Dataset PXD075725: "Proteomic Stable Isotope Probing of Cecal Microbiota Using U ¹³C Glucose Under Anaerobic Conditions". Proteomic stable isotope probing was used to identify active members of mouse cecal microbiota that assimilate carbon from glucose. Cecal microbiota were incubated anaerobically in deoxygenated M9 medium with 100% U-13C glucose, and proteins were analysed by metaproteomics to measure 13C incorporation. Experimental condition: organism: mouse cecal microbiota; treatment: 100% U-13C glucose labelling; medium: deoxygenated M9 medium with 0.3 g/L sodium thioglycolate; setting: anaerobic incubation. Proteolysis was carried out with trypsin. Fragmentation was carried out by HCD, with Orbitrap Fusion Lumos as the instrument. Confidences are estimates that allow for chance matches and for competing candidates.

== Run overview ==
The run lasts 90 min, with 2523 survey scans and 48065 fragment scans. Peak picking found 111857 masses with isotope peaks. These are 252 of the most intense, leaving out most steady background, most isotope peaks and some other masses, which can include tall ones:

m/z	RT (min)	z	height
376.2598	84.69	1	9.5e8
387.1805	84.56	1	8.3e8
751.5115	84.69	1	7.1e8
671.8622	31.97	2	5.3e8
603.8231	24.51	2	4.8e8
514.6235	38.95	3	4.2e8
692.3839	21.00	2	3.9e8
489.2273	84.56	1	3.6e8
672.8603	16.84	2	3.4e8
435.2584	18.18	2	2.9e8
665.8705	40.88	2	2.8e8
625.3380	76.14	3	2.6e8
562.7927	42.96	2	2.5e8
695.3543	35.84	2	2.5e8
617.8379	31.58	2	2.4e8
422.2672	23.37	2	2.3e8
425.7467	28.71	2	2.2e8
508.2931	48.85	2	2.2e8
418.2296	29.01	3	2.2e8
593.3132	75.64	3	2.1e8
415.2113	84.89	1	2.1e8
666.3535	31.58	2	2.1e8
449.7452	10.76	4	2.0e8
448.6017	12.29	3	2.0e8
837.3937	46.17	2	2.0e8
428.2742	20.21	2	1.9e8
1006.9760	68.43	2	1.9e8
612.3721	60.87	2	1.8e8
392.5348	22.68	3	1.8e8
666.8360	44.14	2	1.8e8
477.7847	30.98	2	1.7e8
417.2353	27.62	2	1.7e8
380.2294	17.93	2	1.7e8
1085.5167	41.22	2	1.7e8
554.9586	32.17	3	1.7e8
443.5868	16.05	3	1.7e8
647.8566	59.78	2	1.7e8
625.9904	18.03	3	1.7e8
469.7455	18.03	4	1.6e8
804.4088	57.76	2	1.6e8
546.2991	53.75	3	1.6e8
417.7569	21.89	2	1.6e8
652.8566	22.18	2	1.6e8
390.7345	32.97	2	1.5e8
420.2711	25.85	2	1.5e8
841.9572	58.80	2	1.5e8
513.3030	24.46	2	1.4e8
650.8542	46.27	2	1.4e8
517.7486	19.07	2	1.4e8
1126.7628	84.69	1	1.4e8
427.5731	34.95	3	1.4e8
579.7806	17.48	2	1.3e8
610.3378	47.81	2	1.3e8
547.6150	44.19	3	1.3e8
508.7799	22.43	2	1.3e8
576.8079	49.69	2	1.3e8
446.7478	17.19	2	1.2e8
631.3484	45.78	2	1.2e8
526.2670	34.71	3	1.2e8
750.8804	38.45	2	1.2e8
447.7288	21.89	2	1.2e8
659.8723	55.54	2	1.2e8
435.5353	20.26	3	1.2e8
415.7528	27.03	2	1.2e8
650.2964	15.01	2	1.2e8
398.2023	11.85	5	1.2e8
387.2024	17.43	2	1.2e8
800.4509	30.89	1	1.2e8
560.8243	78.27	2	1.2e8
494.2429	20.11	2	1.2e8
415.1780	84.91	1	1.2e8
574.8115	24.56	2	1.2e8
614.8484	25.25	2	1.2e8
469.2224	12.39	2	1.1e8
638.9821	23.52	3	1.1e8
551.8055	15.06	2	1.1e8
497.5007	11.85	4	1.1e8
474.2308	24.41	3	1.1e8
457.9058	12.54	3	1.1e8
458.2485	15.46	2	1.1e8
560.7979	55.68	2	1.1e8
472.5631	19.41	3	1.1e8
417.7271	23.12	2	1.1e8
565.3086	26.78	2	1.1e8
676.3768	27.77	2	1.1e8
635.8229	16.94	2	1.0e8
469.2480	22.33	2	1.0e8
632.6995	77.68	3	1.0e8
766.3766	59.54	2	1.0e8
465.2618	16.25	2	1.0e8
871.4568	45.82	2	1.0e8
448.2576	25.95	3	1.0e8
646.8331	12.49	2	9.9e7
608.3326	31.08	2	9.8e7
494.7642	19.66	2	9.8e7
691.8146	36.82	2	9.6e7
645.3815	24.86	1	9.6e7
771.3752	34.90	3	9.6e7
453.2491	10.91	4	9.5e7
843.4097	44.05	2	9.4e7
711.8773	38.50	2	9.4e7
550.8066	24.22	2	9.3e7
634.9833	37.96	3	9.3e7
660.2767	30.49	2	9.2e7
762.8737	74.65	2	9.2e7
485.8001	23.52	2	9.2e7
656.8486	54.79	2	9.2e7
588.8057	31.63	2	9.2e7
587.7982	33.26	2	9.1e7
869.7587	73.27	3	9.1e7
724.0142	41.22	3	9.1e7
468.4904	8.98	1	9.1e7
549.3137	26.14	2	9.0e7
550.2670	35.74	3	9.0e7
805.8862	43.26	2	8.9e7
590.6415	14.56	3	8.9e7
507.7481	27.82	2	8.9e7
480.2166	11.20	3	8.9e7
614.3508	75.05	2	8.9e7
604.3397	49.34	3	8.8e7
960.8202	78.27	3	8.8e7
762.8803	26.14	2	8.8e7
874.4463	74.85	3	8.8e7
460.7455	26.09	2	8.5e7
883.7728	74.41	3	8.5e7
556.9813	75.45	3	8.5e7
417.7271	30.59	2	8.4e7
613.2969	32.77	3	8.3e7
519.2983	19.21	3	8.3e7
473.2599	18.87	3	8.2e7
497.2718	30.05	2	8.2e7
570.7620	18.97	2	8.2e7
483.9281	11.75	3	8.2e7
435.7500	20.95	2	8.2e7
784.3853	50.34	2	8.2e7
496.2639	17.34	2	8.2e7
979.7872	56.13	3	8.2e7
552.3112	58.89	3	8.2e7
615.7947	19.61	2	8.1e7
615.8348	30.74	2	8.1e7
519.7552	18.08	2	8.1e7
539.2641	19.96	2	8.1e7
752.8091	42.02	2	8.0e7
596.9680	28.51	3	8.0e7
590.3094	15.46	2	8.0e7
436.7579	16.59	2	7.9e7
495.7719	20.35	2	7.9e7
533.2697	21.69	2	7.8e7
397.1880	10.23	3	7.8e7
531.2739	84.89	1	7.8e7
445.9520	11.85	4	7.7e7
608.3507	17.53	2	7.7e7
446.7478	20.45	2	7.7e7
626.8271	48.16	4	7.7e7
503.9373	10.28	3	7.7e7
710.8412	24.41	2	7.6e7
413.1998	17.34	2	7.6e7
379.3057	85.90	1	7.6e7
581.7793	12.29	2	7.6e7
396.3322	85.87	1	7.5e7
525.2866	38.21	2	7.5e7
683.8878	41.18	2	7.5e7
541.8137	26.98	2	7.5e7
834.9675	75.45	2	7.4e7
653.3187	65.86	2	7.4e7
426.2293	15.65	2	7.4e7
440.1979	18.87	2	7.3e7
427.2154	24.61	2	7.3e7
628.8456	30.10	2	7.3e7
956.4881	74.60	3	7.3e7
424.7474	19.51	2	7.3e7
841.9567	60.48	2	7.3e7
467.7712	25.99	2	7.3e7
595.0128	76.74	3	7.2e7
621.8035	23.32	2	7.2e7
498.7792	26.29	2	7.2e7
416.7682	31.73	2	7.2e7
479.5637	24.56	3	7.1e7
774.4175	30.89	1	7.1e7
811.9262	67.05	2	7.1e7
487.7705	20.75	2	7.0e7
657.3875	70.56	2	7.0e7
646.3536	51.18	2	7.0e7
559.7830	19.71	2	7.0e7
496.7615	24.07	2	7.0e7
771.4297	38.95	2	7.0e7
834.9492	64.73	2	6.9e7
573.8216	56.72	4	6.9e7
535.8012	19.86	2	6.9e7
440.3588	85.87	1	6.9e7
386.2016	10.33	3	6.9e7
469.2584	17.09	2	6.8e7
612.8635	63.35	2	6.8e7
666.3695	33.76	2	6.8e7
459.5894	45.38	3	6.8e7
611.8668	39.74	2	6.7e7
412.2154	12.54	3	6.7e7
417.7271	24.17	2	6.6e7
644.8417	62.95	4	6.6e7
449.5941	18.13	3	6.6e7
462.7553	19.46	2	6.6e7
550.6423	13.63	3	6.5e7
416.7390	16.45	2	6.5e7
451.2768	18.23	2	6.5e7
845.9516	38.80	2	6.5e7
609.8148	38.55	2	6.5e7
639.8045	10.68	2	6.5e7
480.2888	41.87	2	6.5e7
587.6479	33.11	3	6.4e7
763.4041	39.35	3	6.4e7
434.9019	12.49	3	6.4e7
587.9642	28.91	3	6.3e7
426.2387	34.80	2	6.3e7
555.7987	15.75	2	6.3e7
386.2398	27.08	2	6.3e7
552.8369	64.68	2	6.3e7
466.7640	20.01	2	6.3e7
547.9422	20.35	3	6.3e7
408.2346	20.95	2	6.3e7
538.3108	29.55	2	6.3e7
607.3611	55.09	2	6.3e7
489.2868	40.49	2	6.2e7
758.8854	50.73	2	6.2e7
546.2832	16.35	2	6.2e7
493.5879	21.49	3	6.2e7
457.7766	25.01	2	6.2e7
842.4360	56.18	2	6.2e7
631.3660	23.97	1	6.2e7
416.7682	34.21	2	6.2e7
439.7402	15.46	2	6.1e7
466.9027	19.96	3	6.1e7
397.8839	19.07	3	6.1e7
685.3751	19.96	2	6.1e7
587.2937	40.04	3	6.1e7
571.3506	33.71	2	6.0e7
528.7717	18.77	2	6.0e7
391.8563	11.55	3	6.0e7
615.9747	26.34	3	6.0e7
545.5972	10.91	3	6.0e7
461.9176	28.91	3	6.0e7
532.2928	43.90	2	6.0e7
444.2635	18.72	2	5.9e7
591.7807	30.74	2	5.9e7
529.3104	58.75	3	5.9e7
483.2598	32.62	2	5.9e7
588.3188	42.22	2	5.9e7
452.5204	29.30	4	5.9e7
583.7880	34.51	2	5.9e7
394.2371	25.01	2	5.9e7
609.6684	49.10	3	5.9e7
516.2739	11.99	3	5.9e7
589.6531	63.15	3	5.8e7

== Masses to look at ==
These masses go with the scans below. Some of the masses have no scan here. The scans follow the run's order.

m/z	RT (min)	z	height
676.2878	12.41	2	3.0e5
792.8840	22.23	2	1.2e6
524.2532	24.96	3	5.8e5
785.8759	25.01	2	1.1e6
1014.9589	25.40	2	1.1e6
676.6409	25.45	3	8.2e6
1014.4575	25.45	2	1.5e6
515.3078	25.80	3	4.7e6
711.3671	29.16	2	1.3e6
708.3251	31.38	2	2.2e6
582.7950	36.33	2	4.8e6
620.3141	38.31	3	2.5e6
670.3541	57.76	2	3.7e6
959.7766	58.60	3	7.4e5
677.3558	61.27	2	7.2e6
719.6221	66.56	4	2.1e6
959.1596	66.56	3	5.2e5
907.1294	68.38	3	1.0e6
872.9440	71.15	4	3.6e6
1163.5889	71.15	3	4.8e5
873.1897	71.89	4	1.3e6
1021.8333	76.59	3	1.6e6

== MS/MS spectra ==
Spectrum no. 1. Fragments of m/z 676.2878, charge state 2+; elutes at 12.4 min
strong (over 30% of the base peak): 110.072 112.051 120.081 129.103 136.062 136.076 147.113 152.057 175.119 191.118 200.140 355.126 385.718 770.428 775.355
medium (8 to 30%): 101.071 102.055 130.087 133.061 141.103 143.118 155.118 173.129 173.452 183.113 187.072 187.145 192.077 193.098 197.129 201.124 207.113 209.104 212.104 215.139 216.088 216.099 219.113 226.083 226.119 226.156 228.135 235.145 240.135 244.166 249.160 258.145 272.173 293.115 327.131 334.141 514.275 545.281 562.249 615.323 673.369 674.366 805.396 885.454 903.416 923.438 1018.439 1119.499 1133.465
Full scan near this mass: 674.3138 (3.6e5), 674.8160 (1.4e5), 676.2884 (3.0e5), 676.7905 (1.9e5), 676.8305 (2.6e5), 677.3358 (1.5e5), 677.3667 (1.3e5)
Candidates, best first: {"AFDDQC[+57.0215]TGANPR": "99%"}
Peak identities: 101.071 = Imm-Q, 120.081 = Imm-F, 175.119 = y1+, 191.118 = a2+, 219.113 = b2+, 272.173 = y2+, 334.141 = b3+, 514.275 = y5+, 615.323 = y6+, 775.355 = y7+, 903.416 = y8+, 1018.439 = y9+, 1133.465 = y10+

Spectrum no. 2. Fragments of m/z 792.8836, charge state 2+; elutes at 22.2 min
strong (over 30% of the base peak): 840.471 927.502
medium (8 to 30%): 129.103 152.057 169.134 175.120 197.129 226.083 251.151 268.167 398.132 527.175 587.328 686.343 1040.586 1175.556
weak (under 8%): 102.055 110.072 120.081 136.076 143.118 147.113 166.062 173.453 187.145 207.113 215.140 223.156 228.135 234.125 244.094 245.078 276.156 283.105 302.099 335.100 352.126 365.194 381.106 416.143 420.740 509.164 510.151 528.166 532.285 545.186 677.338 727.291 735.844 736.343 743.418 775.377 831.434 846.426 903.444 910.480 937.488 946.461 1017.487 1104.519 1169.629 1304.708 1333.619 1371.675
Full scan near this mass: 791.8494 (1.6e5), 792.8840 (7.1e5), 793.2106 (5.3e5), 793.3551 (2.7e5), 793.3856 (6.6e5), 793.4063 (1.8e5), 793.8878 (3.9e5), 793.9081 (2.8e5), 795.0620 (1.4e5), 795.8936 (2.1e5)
Candidates, best first: no peptide assigned

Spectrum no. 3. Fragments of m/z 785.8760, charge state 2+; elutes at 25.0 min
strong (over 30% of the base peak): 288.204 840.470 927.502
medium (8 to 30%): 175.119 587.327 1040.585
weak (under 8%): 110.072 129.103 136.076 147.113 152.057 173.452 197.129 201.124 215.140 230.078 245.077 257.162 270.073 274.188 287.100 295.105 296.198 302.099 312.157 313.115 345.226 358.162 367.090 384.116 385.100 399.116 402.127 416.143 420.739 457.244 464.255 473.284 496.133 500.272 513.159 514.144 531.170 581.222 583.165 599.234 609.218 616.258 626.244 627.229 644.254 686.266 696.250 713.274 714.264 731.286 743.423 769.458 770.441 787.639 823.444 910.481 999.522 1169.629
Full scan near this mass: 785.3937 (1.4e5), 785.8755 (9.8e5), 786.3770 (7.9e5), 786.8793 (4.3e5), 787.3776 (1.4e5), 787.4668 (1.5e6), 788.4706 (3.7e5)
Candidates, best first: {"DNGDELSPGVNQAVR": "99%"}
Peak identities: 175.119 = y1+, 201.124 = int LS, 230.078 = b2+, 245.077 = int DE, 257.162 = y2-NH3+, 270.073 = b3-NH3+, 274.188 = y2+, 287.100 = b3+, 302.099 = int GDE, 345.226 = y3+, 358.162 = int DEL, 384.116 = b4-H2O+, 385.100 = b4-NH3+, 402.127 = b4+, 416.143 = int NGDE, 420.739 = y8++, 464.255 = y9++, 473.284 = y4+, 513.159 = b5-H2O+, 514.144 = b5-NH3+, 531.170 = b5+, 587.327 = y5+, 616.258 = a6+, 626.244 = b6-H2O+, 627.229 = b6-NH3+, 644.254 = b6+, 713.274 = b7-H2O+, 714.264 = b7-NH3+, 731.286 = b7+, 743.423 = y7+, 823.444 = y8-NH3+, 840.470 = y8+, 910.481 = y9-NH3+, 927.502 = y9+, 1040.585 = y10+, 1169.629 = y11+

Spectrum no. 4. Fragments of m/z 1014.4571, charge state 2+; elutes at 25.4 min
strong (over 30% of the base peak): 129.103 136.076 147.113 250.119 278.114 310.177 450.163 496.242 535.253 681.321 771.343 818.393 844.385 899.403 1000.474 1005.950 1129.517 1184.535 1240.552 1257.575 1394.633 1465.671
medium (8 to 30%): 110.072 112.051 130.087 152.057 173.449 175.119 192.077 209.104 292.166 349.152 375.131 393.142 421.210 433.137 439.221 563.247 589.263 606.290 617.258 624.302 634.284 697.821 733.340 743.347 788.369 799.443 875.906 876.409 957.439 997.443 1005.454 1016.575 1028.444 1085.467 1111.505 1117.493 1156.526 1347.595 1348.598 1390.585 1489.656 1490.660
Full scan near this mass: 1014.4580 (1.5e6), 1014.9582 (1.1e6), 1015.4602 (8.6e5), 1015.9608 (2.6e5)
Candidates, best first: {"NYDGIAHQEGVYGQGEYK": "99%"}
Peak identities: 110.072 = Imm-H, 129.103 = y1-H2O+, 130.087 = y1-NH3+, 136.076 = Imm-Y, 147.113 = y1+, 209.104 = int AH, 250.119 = a2+, 278.114 = b2+, 292.166 = y2-H2O+, 310.177 = y2+, 349.152 = int YGQ, 375.131 = b3-H2O+, 393.142 = b3+, 421.210 = y3-H2O+, 433.137 = b4-NH3+, 439.221 = y3+, 450.163 = b4+, 496.242 = y4+, 535.253 = a5+, 563.247 = b5+, 606.290 = y5-H2O+, 617.258 = b6-NH3+, 624.302 = y5+, 634.284 = b6+, 681.321 = y6+, 697.821 = y12++, 733.340 = y13++, 743.347 = a7+, 771.343 = b7+, 818.393 = y15++, 844.385 = y7+, 875.906 = y16++, 876.409 = y16++ iso1, 899.403 = b8+, 957.439 = y17++, 1000.474 = y9+, 1005.454 = precursor-H2O++, 1005.950 = precursor-NH3++, 1028.444 = b9+, 1085.467 = b10+, 1111.505 = y10-H2O+, 1129.517 = y10+, 1184.535 = b11+, 1240.552 = y11-NH3+, 1257.575 = y11+, 1347.595 = b12+, 1348.598 = b12+ iso1, 1394.633 = y12+, 1465.671 = y13+

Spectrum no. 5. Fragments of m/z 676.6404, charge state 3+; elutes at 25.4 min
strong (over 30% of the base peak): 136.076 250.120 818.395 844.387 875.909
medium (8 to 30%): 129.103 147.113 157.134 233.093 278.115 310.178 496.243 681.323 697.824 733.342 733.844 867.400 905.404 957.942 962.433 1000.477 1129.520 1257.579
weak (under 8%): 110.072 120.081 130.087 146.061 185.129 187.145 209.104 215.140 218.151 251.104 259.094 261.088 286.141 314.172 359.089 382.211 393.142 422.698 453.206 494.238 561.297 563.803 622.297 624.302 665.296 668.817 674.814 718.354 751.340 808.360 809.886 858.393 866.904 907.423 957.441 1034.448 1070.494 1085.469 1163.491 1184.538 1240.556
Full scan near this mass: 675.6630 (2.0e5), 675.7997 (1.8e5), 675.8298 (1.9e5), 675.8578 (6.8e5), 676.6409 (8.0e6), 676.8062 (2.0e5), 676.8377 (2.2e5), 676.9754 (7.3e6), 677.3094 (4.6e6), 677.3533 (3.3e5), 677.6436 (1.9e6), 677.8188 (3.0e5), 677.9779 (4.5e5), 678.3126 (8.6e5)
Same neutral mass as scan 4, at another charge and at about the same time. Recurring here: that scan's y9+, y10+, y11+, y12++, y13++, y15++, y16++ and y17++.
Candidates, best first: {"NYDGIAHQEGVYGQGEYK": "99%"}
Peak identities: 110.072 = Imm-H, 129.103 = y1-H2O+, 130.087 = y1-NH3+, 136.076 = Imm-Y, 147.113 = y1+, 157.134 = int IA-CO, 185.129 = int IA, 209.104 = int AH, 250.120 = a2+, 261.088 = b2-NH3+, 278.115 = b2+, 286.141 = int DGI, 310.178 = y2+, 393.142 = b3+, 422.698 = y7++, 496.243 = y4+, 624.302 = y5+, 665.296 = b12-H2O++, 681.323 = y6+, 697.824 = y12++, 733.342 = y13++, 733.844 = y13++ iso1, 809.886 = y15-NH3++, 818.395 = y15++, 844.387 = y7+, 866.904 = y16-H2O++, 867.400 = y16-NH3++, 875.909 = y16++, 957.441 = y17++, 957.942 = y17++ iso1, 1000.477 = y9+, 1085.469 = b10+, 1129.520 = y10+, 1184.538 = b11+, 1240.556 = y11-NH3+, 1257.579 = y11+

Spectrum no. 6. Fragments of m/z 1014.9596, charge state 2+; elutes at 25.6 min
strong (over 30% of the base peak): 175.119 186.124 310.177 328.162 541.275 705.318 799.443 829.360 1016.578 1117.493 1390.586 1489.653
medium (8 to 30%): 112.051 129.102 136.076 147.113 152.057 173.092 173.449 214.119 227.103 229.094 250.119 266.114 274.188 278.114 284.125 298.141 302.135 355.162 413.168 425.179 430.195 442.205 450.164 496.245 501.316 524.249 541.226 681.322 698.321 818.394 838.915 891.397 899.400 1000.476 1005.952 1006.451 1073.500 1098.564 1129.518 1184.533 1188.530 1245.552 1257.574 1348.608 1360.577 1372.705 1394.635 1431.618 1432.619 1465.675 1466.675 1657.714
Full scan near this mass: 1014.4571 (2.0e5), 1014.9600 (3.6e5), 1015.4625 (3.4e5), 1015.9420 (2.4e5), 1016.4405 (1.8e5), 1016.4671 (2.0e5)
Candidates, best first: {"NYDGIAHQEGVYGQGEYK at M+1": "99%"}
Peak identities: 129.102 = y1-H2O+, 136.076 = Imm-Y, 147.113 = y1+, 250.119 = a2+, 278.114 = b2+, 310.177 = y2+, 450.164 = b4+, 496.245 = y4+, 681.322 = y6+, 818.394 = y15++, 899.400 = b8+, 1000.476 = y9+, 1005.952 = precursor-NH3++, 1006.451 = precursor-NH3++ iso1, 1129.518 = y10+, 1184.533 = b11+, 1257.574 = y11+, 1394.635 = y12+, 1465.675 = y13+, 1466.675 = y13+ iso1

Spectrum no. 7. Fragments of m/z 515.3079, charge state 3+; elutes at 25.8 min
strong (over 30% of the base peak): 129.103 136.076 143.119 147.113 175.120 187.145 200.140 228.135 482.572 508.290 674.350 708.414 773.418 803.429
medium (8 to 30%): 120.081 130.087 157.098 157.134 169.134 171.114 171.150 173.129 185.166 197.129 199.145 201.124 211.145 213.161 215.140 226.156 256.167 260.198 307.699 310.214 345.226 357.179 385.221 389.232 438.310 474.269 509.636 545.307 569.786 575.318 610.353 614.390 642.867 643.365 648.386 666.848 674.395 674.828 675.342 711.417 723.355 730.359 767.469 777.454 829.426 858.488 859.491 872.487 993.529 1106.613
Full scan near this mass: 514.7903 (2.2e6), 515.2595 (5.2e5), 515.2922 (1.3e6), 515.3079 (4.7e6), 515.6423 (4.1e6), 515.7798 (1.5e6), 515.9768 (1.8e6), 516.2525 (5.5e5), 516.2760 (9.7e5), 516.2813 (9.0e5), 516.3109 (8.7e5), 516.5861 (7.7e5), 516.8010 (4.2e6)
Candidates, best first: {"KPVILTDYPKEIK": "99%"}
Peak identities: 129.103 = y1-H2O+, 130.087 = y1-NH3+, 136.076 = Imm-Y, 147.113 = y1+, 211.145 = b4-NH3++, 226.156 = b2+, 260.198 = y2+, 307.699 = y5++, 310.214 = int PVI, 438.310 = b4+, 509.636 = precursor-NH3+++, 610.353 = y10++, 614.390 = y5+, 642.867 = b11++, 643.365 = b11++ iso1, 708.414 = y12++, 767.469 = b7+, 777.454 = y6+, 993.529 = y8+, 1106.613 = y9+

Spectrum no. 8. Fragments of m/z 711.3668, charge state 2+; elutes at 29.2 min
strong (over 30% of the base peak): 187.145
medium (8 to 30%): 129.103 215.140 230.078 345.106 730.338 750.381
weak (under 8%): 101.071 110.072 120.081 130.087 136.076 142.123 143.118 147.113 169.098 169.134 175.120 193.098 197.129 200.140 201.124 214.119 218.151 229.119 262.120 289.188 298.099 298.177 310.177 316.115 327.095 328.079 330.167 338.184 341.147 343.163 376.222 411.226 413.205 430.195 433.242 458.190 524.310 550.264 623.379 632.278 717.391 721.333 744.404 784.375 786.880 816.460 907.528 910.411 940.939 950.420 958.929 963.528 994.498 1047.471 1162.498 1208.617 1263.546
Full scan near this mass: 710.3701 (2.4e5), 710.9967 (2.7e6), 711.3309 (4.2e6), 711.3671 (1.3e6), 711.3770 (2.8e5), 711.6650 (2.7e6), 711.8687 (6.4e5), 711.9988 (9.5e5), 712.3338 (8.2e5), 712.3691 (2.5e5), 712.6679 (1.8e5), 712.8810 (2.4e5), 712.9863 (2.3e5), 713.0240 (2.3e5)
Candidates, best first: {"VNDGDGQVLLTYK": "90%"}
Peak identities: 101.071 = Imm-Q, 129.103 = y1-H2O+, 130.087 = y1-NH3+, 136.076 = Imm-Y, 147.113 = y1+, 214.119 = b2+, 310.177 = y2+, 411.226 = y3+, 524.310 = y4+, 1208.617 = y11+

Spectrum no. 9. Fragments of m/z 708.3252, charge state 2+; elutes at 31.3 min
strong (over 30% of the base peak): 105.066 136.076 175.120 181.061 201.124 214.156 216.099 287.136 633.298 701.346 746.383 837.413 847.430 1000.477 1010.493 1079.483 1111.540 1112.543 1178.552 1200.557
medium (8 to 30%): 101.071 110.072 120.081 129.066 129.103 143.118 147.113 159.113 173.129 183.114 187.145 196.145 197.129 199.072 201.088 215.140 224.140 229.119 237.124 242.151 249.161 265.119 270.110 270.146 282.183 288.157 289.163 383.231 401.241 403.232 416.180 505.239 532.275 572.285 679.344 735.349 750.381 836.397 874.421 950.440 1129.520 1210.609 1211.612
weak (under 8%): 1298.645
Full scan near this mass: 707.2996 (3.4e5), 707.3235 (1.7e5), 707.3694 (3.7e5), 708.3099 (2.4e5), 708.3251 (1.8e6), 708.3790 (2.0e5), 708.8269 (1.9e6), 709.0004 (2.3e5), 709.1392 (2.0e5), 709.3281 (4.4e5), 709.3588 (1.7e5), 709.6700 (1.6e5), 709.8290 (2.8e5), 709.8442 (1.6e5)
Candidates, best first: {"SQAEYSAFEVER": "99%"}
Peak identities: 101.071 = Imm-Q, 120.081 = Imm-F, 136.076 = Imm-Y, 175.120 = y1+, 199.072 = b2-NH3+, 216.099 = b2+, 270.110 = b3-NH3+, 287.136 = b3+, 403.232 = y3+, 416.180 = b4+, 532.275 = y4+, 679.344 = y5+, 750.381 = y6+, 837.413 = y7+, 1000.477 = y8+, 1129.520 = y9+, 1200.557 = y10+

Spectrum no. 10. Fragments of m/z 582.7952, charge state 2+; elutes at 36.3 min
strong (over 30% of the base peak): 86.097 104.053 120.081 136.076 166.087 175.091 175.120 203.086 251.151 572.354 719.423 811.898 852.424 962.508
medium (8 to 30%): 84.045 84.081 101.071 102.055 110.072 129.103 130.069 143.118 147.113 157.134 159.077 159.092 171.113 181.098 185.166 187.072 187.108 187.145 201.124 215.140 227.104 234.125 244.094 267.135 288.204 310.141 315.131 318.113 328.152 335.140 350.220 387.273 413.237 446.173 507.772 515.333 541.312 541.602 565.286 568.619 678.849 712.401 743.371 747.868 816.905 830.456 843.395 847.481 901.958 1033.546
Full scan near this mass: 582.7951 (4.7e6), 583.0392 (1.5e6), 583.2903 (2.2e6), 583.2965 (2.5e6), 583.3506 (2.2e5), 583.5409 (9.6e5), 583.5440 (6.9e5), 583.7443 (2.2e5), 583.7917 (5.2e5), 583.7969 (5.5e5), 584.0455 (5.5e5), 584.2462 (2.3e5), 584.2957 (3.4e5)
Candidates, best first: {"MADQFGQVLR": "99%"}
Peak identities: 84.045 = Imm-Q-NH3, 86.097 = Imm-L/I, 101.071 = Imm-Q, 104.053 = Imm-M, 120.081 = Imm-F, 159.077 = int AD-CO, 175.091 = a2+, 175.120 = y1+, 187.072 = int AD, 203.086 = b2+, 244.094 = int DQ, 288.204 = y2+, 315.131 = int ADQ, 318.113 = b3+, 387.273 = y3+, 446.173 = b4+, 515.333 = y4+, 572.354 = y5+, 719.423 = y6+, 830.456 = y7-NH3+, 847.481 = y7+, 962.508 = y8+, 1033.546 = y9+

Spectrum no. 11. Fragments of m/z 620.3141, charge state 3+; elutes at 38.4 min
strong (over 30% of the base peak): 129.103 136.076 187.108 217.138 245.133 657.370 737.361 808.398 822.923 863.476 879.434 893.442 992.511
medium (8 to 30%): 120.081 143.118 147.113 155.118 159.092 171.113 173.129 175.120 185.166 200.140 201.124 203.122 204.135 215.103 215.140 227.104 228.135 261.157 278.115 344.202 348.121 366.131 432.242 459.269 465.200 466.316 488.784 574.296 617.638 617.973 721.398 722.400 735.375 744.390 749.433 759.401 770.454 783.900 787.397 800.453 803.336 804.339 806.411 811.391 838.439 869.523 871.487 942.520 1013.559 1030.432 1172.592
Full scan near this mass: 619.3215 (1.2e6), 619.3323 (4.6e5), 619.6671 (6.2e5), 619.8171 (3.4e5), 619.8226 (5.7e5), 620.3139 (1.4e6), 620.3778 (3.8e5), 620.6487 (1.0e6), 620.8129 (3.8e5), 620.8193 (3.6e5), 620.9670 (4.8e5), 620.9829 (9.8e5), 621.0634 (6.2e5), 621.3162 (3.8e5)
Candidates, best first: {"DVSAWKGNELQNEALGK": "90%"}
Peak identities: 129.103 = y1-H2O+, 147.113 = y1+, 159.092 = Imm-W, 187.108 = a2+, 204.135 = y2+, 215.103 = b2+, 735.375 = y13-NH3++, 759.401 = y7+, 822.923 = y15++, 1172.592 = y11+
Likely also present: VRPLPADNIAAYDNAVR, 3+, precursor 619.00. Ions: 175.120 = y1+, 459.269 = y4+, 466.316 = b4+, 574.296 = y5+, 737.361 = y6+, 749.433 = b7+, 808.398 = y7+, 863.476 = b8+, 879.434 = y8+

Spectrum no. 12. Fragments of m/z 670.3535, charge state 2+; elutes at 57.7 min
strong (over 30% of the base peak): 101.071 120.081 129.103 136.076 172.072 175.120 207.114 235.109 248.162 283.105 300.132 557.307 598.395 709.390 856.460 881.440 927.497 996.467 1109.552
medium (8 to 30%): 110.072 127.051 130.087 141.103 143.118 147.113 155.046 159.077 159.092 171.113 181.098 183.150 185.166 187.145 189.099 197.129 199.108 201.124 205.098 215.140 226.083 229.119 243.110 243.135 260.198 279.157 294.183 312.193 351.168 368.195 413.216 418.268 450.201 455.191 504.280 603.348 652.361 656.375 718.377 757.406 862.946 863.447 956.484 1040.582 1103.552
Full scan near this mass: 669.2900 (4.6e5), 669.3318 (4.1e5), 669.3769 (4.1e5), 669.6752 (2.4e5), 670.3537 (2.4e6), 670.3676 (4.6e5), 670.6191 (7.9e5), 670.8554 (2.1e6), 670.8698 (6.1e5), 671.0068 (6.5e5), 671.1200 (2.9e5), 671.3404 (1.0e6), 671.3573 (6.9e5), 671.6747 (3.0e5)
Candidates, best first: {"GNQLAFGSFGIKT": "99%"}
Peak identities: 101.071 = Imm-Q, 120.081 = Imm-F, 155.046 = b2-NH3+, 172.072 = b2+, 248.162 = y2+, 283.105 = b3-NH3+, 300.132 = b3+, 413.216 = b4+, 418.268 = y4+, 709.390 = y7+, 856.460 = y8+, 927.497 = y9+, 1040.582 = y10+

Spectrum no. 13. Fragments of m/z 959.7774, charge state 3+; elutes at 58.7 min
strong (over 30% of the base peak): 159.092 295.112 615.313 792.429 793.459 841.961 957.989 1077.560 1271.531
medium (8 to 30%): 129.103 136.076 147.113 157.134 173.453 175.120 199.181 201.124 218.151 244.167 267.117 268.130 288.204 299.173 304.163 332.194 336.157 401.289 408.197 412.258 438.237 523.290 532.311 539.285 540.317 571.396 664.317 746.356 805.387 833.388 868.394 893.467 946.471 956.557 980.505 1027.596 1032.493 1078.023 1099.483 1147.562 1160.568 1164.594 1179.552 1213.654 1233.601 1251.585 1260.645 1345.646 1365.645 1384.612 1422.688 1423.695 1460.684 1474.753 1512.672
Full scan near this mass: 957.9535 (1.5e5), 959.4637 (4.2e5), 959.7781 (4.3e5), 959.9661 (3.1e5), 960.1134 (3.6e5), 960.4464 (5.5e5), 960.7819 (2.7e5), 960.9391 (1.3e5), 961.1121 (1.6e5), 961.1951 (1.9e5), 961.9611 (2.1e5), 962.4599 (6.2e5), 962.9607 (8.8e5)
Candidates, best first: {"MYIANATGC[+57.0215]SSIWGNSSPSTPYTVNAK": "99%"}
Peak identities: 129.103 = y1-H2O+, 136.076 = Imm-Y, 147.113 = y1+, 159.092 = Imm-W, 201.124 = y2-NH3+, 218.151 = y2+, 267.117 = a2+, 295.112 = b2+, 299.173 = int IAN, 332.194 = y3+, 408.197 = b3+, 438.237 = y8-H2O++, 532.311 = y5+, 539.285 = y10++, 664.317 = b6+, 792.429 = y7+, 980.505 = y9+, 1077.560 = y10+, 1147.562 = y11-NH3+, 1164.594 = y11+, 1422.688 = y14+, 1423.695 = y14+ iso1, 1512.672 = b14+

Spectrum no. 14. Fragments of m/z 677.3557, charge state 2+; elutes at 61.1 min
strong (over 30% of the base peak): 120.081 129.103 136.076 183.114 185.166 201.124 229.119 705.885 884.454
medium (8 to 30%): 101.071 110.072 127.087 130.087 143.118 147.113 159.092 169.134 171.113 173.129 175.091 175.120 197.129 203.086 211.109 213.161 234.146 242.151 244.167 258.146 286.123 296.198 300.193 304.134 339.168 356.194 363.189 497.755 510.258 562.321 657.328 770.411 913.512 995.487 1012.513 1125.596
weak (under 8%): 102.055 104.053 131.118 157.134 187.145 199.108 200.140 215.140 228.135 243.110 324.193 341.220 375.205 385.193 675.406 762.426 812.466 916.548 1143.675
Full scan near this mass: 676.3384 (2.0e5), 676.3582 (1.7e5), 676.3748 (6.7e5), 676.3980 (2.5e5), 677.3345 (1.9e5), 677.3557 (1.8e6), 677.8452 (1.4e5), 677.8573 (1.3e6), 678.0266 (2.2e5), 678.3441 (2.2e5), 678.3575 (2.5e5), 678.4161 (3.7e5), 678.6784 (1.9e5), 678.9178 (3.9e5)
Candidates, best first: {"EVIQNLFFSEK": "99%"}
Peak identities: 101.071 = Imm-Q, 102.055 = a1+, 120.081 = Imm-F, 129.103 = y1-H2O+, 130.087 = y1-NH3+, 147.113 = y1+, 185.166 = int VI-CO, 200.140 = int NL-CO, 201.124 = a2+, 211.109 = b2-H2O+, 213.161 = int VI, 228.135 = int NL, 229.119 = b2+, 242.151 = int IQ, 243.110 = int QN, 258.146 = y2-H2O+, 324.193 = b3-H2O+, 341.220 = int VIQ, 356.194 = int IQN, 363.189 = y3+, 375.205 = int NLF, 497.755 = y8-H2O++, 510.258 = y4+, 657.328 = y5+, 770.411 = y6+, 884.454 = y7+, 995.487 = y8-NH3+, 1012.513 = y8+, 1125.596 = y9+

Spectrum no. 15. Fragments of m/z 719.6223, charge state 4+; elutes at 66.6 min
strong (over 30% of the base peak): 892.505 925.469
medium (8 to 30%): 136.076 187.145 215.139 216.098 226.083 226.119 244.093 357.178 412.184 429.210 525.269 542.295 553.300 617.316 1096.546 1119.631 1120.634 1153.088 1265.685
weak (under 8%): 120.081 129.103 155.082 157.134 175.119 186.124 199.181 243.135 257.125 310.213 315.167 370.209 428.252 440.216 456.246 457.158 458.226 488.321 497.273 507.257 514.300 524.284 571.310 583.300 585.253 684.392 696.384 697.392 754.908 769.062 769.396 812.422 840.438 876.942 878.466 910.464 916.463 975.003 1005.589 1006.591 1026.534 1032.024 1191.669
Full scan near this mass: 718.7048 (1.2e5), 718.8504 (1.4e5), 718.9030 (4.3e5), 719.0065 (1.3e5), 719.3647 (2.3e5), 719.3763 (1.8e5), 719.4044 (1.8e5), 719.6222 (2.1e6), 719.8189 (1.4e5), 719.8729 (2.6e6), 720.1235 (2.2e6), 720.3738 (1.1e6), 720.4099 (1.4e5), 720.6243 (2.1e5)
Candidates, best first: {"NELTIIENVPEDDKPHSDELVSIIR": "99%"}
Peak identities: 175.119 = y1+, 187.145 = int LT-CO, 215.139 = int LT, 216.098 = a2+, 226.083 = b2-H2O+, 243.135 = int EL, 244.093 = b2+, 357.178 = b3+, 440.216 = b4-H2O+, 456.246 = int IENV, 457.158 = int PEDD, 458.226 = b4+, 488.321 = y4+, 553.300 = b5-H2O+, 571.310 = b5+, 585.253 = int PEDDK, 617.316 = y16+++, 684.392 = b6+, 697.392 = y12++, 754.908 = y13++, 769.062 = y20+++, 769.396 = y20+++ iso1, 812.422 = y14++, 840.438 = y22+++, 876.942 = y15++, 916.463 = y16-H2O++, 925.469 = y16++, 975.003 = y17++, 1032.024 = y18++, 1096.546 = y19++, 1153.088 = y20++, 1265.685 = y11+

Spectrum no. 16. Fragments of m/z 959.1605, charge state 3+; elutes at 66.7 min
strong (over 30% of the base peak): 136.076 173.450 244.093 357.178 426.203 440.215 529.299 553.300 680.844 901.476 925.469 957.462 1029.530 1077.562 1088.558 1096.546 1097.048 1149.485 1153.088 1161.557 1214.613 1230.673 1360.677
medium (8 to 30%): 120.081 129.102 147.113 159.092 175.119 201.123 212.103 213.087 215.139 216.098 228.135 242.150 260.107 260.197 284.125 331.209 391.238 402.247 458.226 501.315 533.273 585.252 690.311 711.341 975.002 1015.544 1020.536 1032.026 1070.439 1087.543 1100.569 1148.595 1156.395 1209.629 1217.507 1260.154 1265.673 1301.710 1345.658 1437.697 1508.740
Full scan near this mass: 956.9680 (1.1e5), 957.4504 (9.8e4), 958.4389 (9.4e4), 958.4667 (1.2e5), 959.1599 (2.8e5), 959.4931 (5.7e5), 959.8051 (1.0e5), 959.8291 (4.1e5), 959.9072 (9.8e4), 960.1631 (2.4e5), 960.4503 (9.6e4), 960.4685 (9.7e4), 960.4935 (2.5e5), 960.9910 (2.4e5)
The same neutral mass as scan 15, at another charge and at about the same time. Shared peaks include scan 15's b3+, b4+, y1+, y16++, y17++, y18++, y19++ and y20++.
Candidates, best first: {"NELTIIENVPEDDKPHSDELVSIIR": "90%"}
Peak identities: 175.119 = y1+, 216.098 = a2+, 244.093 = b2+, 357.178 = b3+, 440.215 = b4-H2O+, 458.226 = b4+, 553.300 = b5-H2O+, 585.252 = int PEDDK, 925.469 = y16++, 957.462 = b17-H2O++, 975.002 = y17++, 1032.026 = y18++, 1087.543 = y19-H2O++, 1096.546 = y19++, 1097.048 = y19++ iso1, 1153.088 = y20++, 1209.629 = y21++, 1260.154 = y22++

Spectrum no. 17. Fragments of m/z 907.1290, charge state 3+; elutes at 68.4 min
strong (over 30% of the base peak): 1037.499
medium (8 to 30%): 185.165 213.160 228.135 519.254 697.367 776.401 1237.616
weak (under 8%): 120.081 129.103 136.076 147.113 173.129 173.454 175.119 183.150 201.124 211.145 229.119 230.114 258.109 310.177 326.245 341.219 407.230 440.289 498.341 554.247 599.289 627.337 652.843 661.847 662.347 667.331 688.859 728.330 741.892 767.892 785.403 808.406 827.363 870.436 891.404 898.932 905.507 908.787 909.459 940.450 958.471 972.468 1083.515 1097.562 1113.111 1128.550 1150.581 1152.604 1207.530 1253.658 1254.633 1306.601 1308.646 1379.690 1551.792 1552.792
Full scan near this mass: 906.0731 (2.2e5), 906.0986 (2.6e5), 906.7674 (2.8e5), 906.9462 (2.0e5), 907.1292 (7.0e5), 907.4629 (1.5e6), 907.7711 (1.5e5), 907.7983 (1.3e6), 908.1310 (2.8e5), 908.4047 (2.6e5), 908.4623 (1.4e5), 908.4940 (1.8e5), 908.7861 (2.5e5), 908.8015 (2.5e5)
Candidates, best first: {"VLINIQHYGNTSAASIPLC[+57.0215]LDEYK": "99%"}
Peak identities: 129.103 = y1-H2O+, 136.076 = Imm-Y, 147.113 = y1+, 173.129 = int SI-CO, 183.150 = int IP-CO, 185.165 = a2+, 201.124 = int SI, 211.145 = int IP, 213.160 = b2+, 228.135 = int IN, 229.119 = int LD, 230.114 = int SAA, 310.177 = y2+, 326.245 = b3+, 341.219 = int LIN, 440.289 = b4+, 519.254 = y8++, 554.247 = y4+, 599.289 = int PLC[+57.0215]LD, 627.337 = b11++, 661.847 = b12-H2O++, 662.347 = b12-H2O++ iso1, 667.331 = y5+, 697.367 = b13-H2O++, 728.330 = int PLC[+57.0215]LDE, 741.892 = b14++, 776.401 = b15-H2O++, 785.403 = b15++, 827.363 = y6+, 940.450 = y7+, 1037.499 = y8+, 1150.581 = y9+, 1237.616 = y10+, 1253.658 = b11+, 1308.646 = y11+, 1379.690 = y12+, 1551.792 = b15-H2O+, 1552.792 = b15-NH3+

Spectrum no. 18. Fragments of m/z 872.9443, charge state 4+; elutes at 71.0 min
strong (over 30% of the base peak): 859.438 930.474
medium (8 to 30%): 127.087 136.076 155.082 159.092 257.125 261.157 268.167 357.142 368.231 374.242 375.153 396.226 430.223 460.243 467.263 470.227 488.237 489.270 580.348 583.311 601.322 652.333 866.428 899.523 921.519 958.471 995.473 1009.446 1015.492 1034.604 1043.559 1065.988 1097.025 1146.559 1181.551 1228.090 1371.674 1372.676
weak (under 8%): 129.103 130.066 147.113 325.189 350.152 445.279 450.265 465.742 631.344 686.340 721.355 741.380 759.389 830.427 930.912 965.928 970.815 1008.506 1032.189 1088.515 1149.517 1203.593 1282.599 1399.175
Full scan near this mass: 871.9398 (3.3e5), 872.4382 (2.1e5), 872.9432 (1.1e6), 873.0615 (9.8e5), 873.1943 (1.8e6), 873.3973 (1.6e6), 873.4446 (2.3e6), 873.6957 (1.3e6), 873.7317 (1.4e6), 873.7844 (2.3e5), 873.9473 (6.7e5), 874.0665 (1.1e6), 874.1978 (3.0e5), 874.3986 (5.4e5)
Candidates, best first: {"GPLGAALLNNLYVYNGAEHGHEANNPTVIDINK": "99%"}
Peak identities: 127.087 = a2+, 129.103 = y1-H2O+, 136.076 = Imm-Y, 147.113 = y1+, 155.082 = b2+, 261.157 = y2+, 268.167 = b3+, 325.189 = b4+, 368.231 = a5+, 374.242 = y3+, 396.226 = b5+, 450.265 = y8++, 467.263 = b6+, 489.270 = y4+, 580.348 = b7+, 899.523 = y8+, 921.519 = b10+, 958.471 = y18++, 1015.492 = y19++, 1034.604 = b11+, 1088.515 = y20-NH3++, 1097.025 = y20++, 1146.559 = y21++, 1228.090 = y22++

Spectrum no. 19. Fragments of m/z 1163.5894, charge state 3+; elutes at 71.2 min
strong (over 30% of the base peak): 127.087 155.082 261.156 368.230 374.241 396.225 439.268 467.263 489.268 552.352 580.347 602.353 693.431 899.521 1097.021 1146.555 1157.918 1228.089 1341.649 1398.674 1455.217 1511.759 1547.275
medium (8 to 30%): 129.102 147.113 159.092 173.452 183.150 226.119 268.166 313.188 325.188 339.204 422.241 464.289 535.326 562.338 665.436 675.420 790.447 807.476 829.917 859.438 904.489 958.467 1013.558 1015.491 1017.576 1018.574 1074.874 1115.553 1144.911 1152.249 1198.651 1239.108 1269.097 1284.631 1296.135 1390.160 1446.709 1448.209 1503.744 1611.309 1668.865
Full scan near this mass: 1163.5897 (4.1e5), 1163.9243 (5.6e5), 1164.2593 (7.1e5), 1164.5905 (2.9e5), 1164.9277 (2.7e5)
The same neutral mass as scan 18, in a different charge state and at about the same time. The peaks in common include scan 18's y3+, y4+, y8+, y18++, y19++, y20++, y21++ and y22++.
Candidates, best first: {"GPLGAALLNNLYVYNGAEHGHEANNPTVIDINK": "99%"}
Peak identities: 127.087 = a2+, 129.102 = y1-H2O+, 147.113 = y1+, 155.082 = b2+, 261.156 = y2+, 268.166 = b3+, 313.188 = int LGAA, 325.188 = b4+, 339.204 = int PLGA, 368.230 = a5+, 374.241 = y3+, 396.225 = b5+, 439.268 = a6+, 467.263 = b6+, 489.268 = y4+, 552.352 = a7+, 562.338 = b7-H2O+, 580.347 = b7+, 602.353 = y5+, 665.436 = a8+, 675.420 = b8-H2O+, 693.431 = b8+, 790.447 = b9-NH3+, 807.476 = b9+, 829.917 = y15++, 899.521 = y8+, 904.489 = b10-NH3+, 958.467 = y18++, 1013.558 = y9+, 1015.491 = y19++, 1017.576 = b11-NH3+, 1018.574 = b11-NH3+ iso1, 1097.021 = y20++, 1146.555 = y21++, 1157.918 = precursor-NH3+++, 1198.651 = y11+, 1228.089 = y22++, 1284.631 = y23++, 1341.649 = y24++, 1390.160 = y25-NH3++, 1398.674 = y25++, 1455.217 = y26++, 1511.759 = y27++, 1547.275 = y28++, 1611.309 = y30++

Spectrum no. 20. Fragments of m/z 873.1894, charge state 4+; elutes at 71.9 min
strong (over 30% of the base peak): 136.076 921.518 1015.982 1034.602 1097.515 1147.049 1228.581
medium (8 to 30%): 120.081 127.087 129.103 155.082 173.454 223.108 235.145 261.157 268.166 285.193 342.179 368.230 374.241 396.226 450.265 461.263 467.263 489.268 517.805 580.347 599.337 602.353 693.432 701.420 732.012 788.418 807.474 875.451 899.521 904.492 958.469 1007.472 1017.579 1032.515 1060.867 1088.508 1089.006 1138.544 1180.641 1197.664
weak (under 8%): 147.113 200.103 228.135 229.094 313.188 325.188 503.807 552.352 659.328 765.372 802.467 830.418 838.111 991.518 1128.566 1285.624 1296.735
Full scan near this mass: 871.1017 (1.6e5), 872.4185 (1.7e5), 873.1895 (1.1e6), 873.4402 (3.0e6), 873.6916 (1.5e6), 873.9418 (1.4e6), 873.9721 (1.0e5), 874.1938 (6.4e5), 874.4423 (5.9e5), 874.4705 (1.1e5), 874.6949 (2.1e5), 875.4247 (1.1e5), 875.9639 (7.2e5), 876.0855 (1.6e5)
Against scan 18, the neutral mass is about 0.98 Da heavier. The peaks in common include that scan's b11+, y1+, y2+, y3+, y4+, y8+, y8++ and y18++. Shifted by that mass, divided by the ion's charge: scan 18's y19++ to 1015.982, y20++ to 1097.515, y21++ to 1147.049, y22++ to 1228.581.
Candidates, best first: {"GPLGAALLNNLYVYN[+0.9840]GAEHGHEANNPTVIDINK": "85%", "anything else": "15%"}
Peak identities: 127.087 = a2+, 129.103 = y1-H2O+, 136.076 = Imm-Y, 147.113 = y1+, 155.082 = b2+, 200.103 = int GAA, 228.135 = int LN, 229.094 = int NN, 261.157 = y2+, 268.166 = b3+, 313.188 = int LGAA, 325.188 = b4+, 342.179 = int LNN, 368.230 = a5+, 374.241 = y3+, 396.226 = b5+, 450.265 = y8++, 467.263 = b6+, 489.268 = y4+, 552.352 = a7+, 580.347 = b7+, 602.353 = y5+, 693.432 = b8+, 701.420 = y6+, 732.012 = y20+++, 802.467 = y7+, 807.474 = b9+, 899.521 = y8+, 904.492 = b10-NH3+, 921.518 = b10+, 958.469 = y18++, 1007.472 = y19-NH3++, 1015.982 = y19++, 1017.579 = b11-NH3+, 1034.602 = b11+, 1088.508 = y20-H2O++, 1089.006 = y20-NH3++, 1097.515 = y20++, 1138.544 = y21-NH3++, 1147.049 = y21++, 1180.641 = b12-NH3+, 1197.664 = b12+, 1228.581 = y22++, 1296.735 = b13+

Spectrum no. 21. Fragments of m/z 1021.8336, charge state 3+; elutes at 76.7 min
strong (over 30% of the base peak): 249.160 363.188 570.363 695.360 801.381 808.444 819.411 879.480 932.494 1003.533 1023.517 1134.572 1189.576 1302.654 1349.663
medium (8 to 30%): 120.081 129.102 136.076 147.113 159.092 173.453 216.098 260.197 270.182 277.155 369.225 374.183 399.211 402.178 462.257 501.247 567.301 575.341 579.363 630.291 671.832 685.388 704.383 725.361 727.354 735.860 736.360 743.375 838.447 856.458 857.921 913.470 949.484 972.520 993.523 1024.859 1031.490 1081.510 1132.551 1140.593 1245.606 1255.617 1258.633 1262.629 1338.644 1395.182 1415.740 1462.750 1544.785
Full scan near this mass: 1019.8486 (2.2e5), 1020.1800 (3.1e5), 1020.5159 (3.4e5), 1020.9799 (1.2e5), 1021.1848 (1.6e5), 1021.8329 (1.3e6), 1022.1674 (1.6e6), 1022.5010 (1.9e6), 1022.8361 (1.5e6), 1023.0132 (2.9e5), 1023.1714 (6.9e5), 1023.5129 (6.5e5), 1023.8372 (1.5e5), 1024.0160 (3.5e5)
Candidates, best first: {"RQNPAQLANFDSQMLSQMALDELVSEK": "99%"}
Peak identities: 120.081 = Imm-F, 129.102 = y1-H2O+, 147.113 = y1+, 216.098 = int SQ, 363.188 = y3+, 399.211 = b3+, 462.257 = y4+, 567.301 = b5+, 575.341 = y5+, 671.832 = b12++, 695.360 = b6+, 704.383 = y6+, 735.860 = b13++, 736.360 = b13++ iso1, 801.381 = b14++, 808.444 = b7+, 819.411 = y7+, 857.921 = b15++, 879.480 = b8+, 932.494 = y8+, 993.523 = b9+, 1003.533 = y9+, 1134.572 = y10+, 1140.593 = b10+, 1245.606 = y11-NH3+, 1255.617 = b11+, 1262.629 = y11+, 1349.663 = y12+, 1462.750 = y13+

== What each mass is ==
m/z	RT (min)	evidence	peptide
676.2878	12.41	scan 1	AFDDQC[+57.0215]TGANPR
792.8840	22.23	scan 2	not assigned
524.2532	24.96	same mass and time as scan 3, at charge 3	DNGDELSPGVNQAVR
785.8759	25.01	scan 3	DNGDELSPGVNQAVR
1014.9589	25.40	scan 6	NYDGIAHQEGVYGQGEYK at M+1
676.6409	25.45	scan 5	NYDGIAHQEGVYGQGEYK
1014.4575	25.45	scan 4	NYDGIAHQEGVYGQGEYK
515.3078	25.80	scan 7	KPVILTDYPKEIK
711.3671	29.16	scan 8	VNDGDGQVLLTYK
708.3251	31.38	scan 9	SQAEYSAFEVER
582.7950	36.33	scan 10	MADQFGQVLR
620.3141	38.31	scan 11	DVSAWKGNELQNEALGK
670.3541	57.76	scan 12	GNQLAFGSFGIKT
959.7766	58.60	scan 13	MYIANATGC[+57.0215]SSIWGNSSPSTPYTVNAK
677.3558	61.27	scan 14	EVIQNLFFSEK
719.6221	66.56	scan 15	NELTIIENVPEDDKPHSDELVSIIR
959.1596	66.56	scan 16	NELTIIENVPEDDKPHSDELVSIIR
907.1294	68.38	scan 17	VLINIQHYGNTSAASIPLC[+57.0215]LDEYK
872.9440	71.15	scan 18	GPLGAALLNNLYVYNGAEHGHEANNPTVIDINK
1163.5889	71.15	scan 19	GPLGAALLNNLYVYNGAEHGHEANNPTVIDINK
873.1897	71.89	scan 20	GPLGAALLNNLYVYN[+0.9840]GAEHGHEANNPTVIDINK
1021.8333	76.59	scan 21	RQNPAQLANFDSQMLSQMALDELVSEK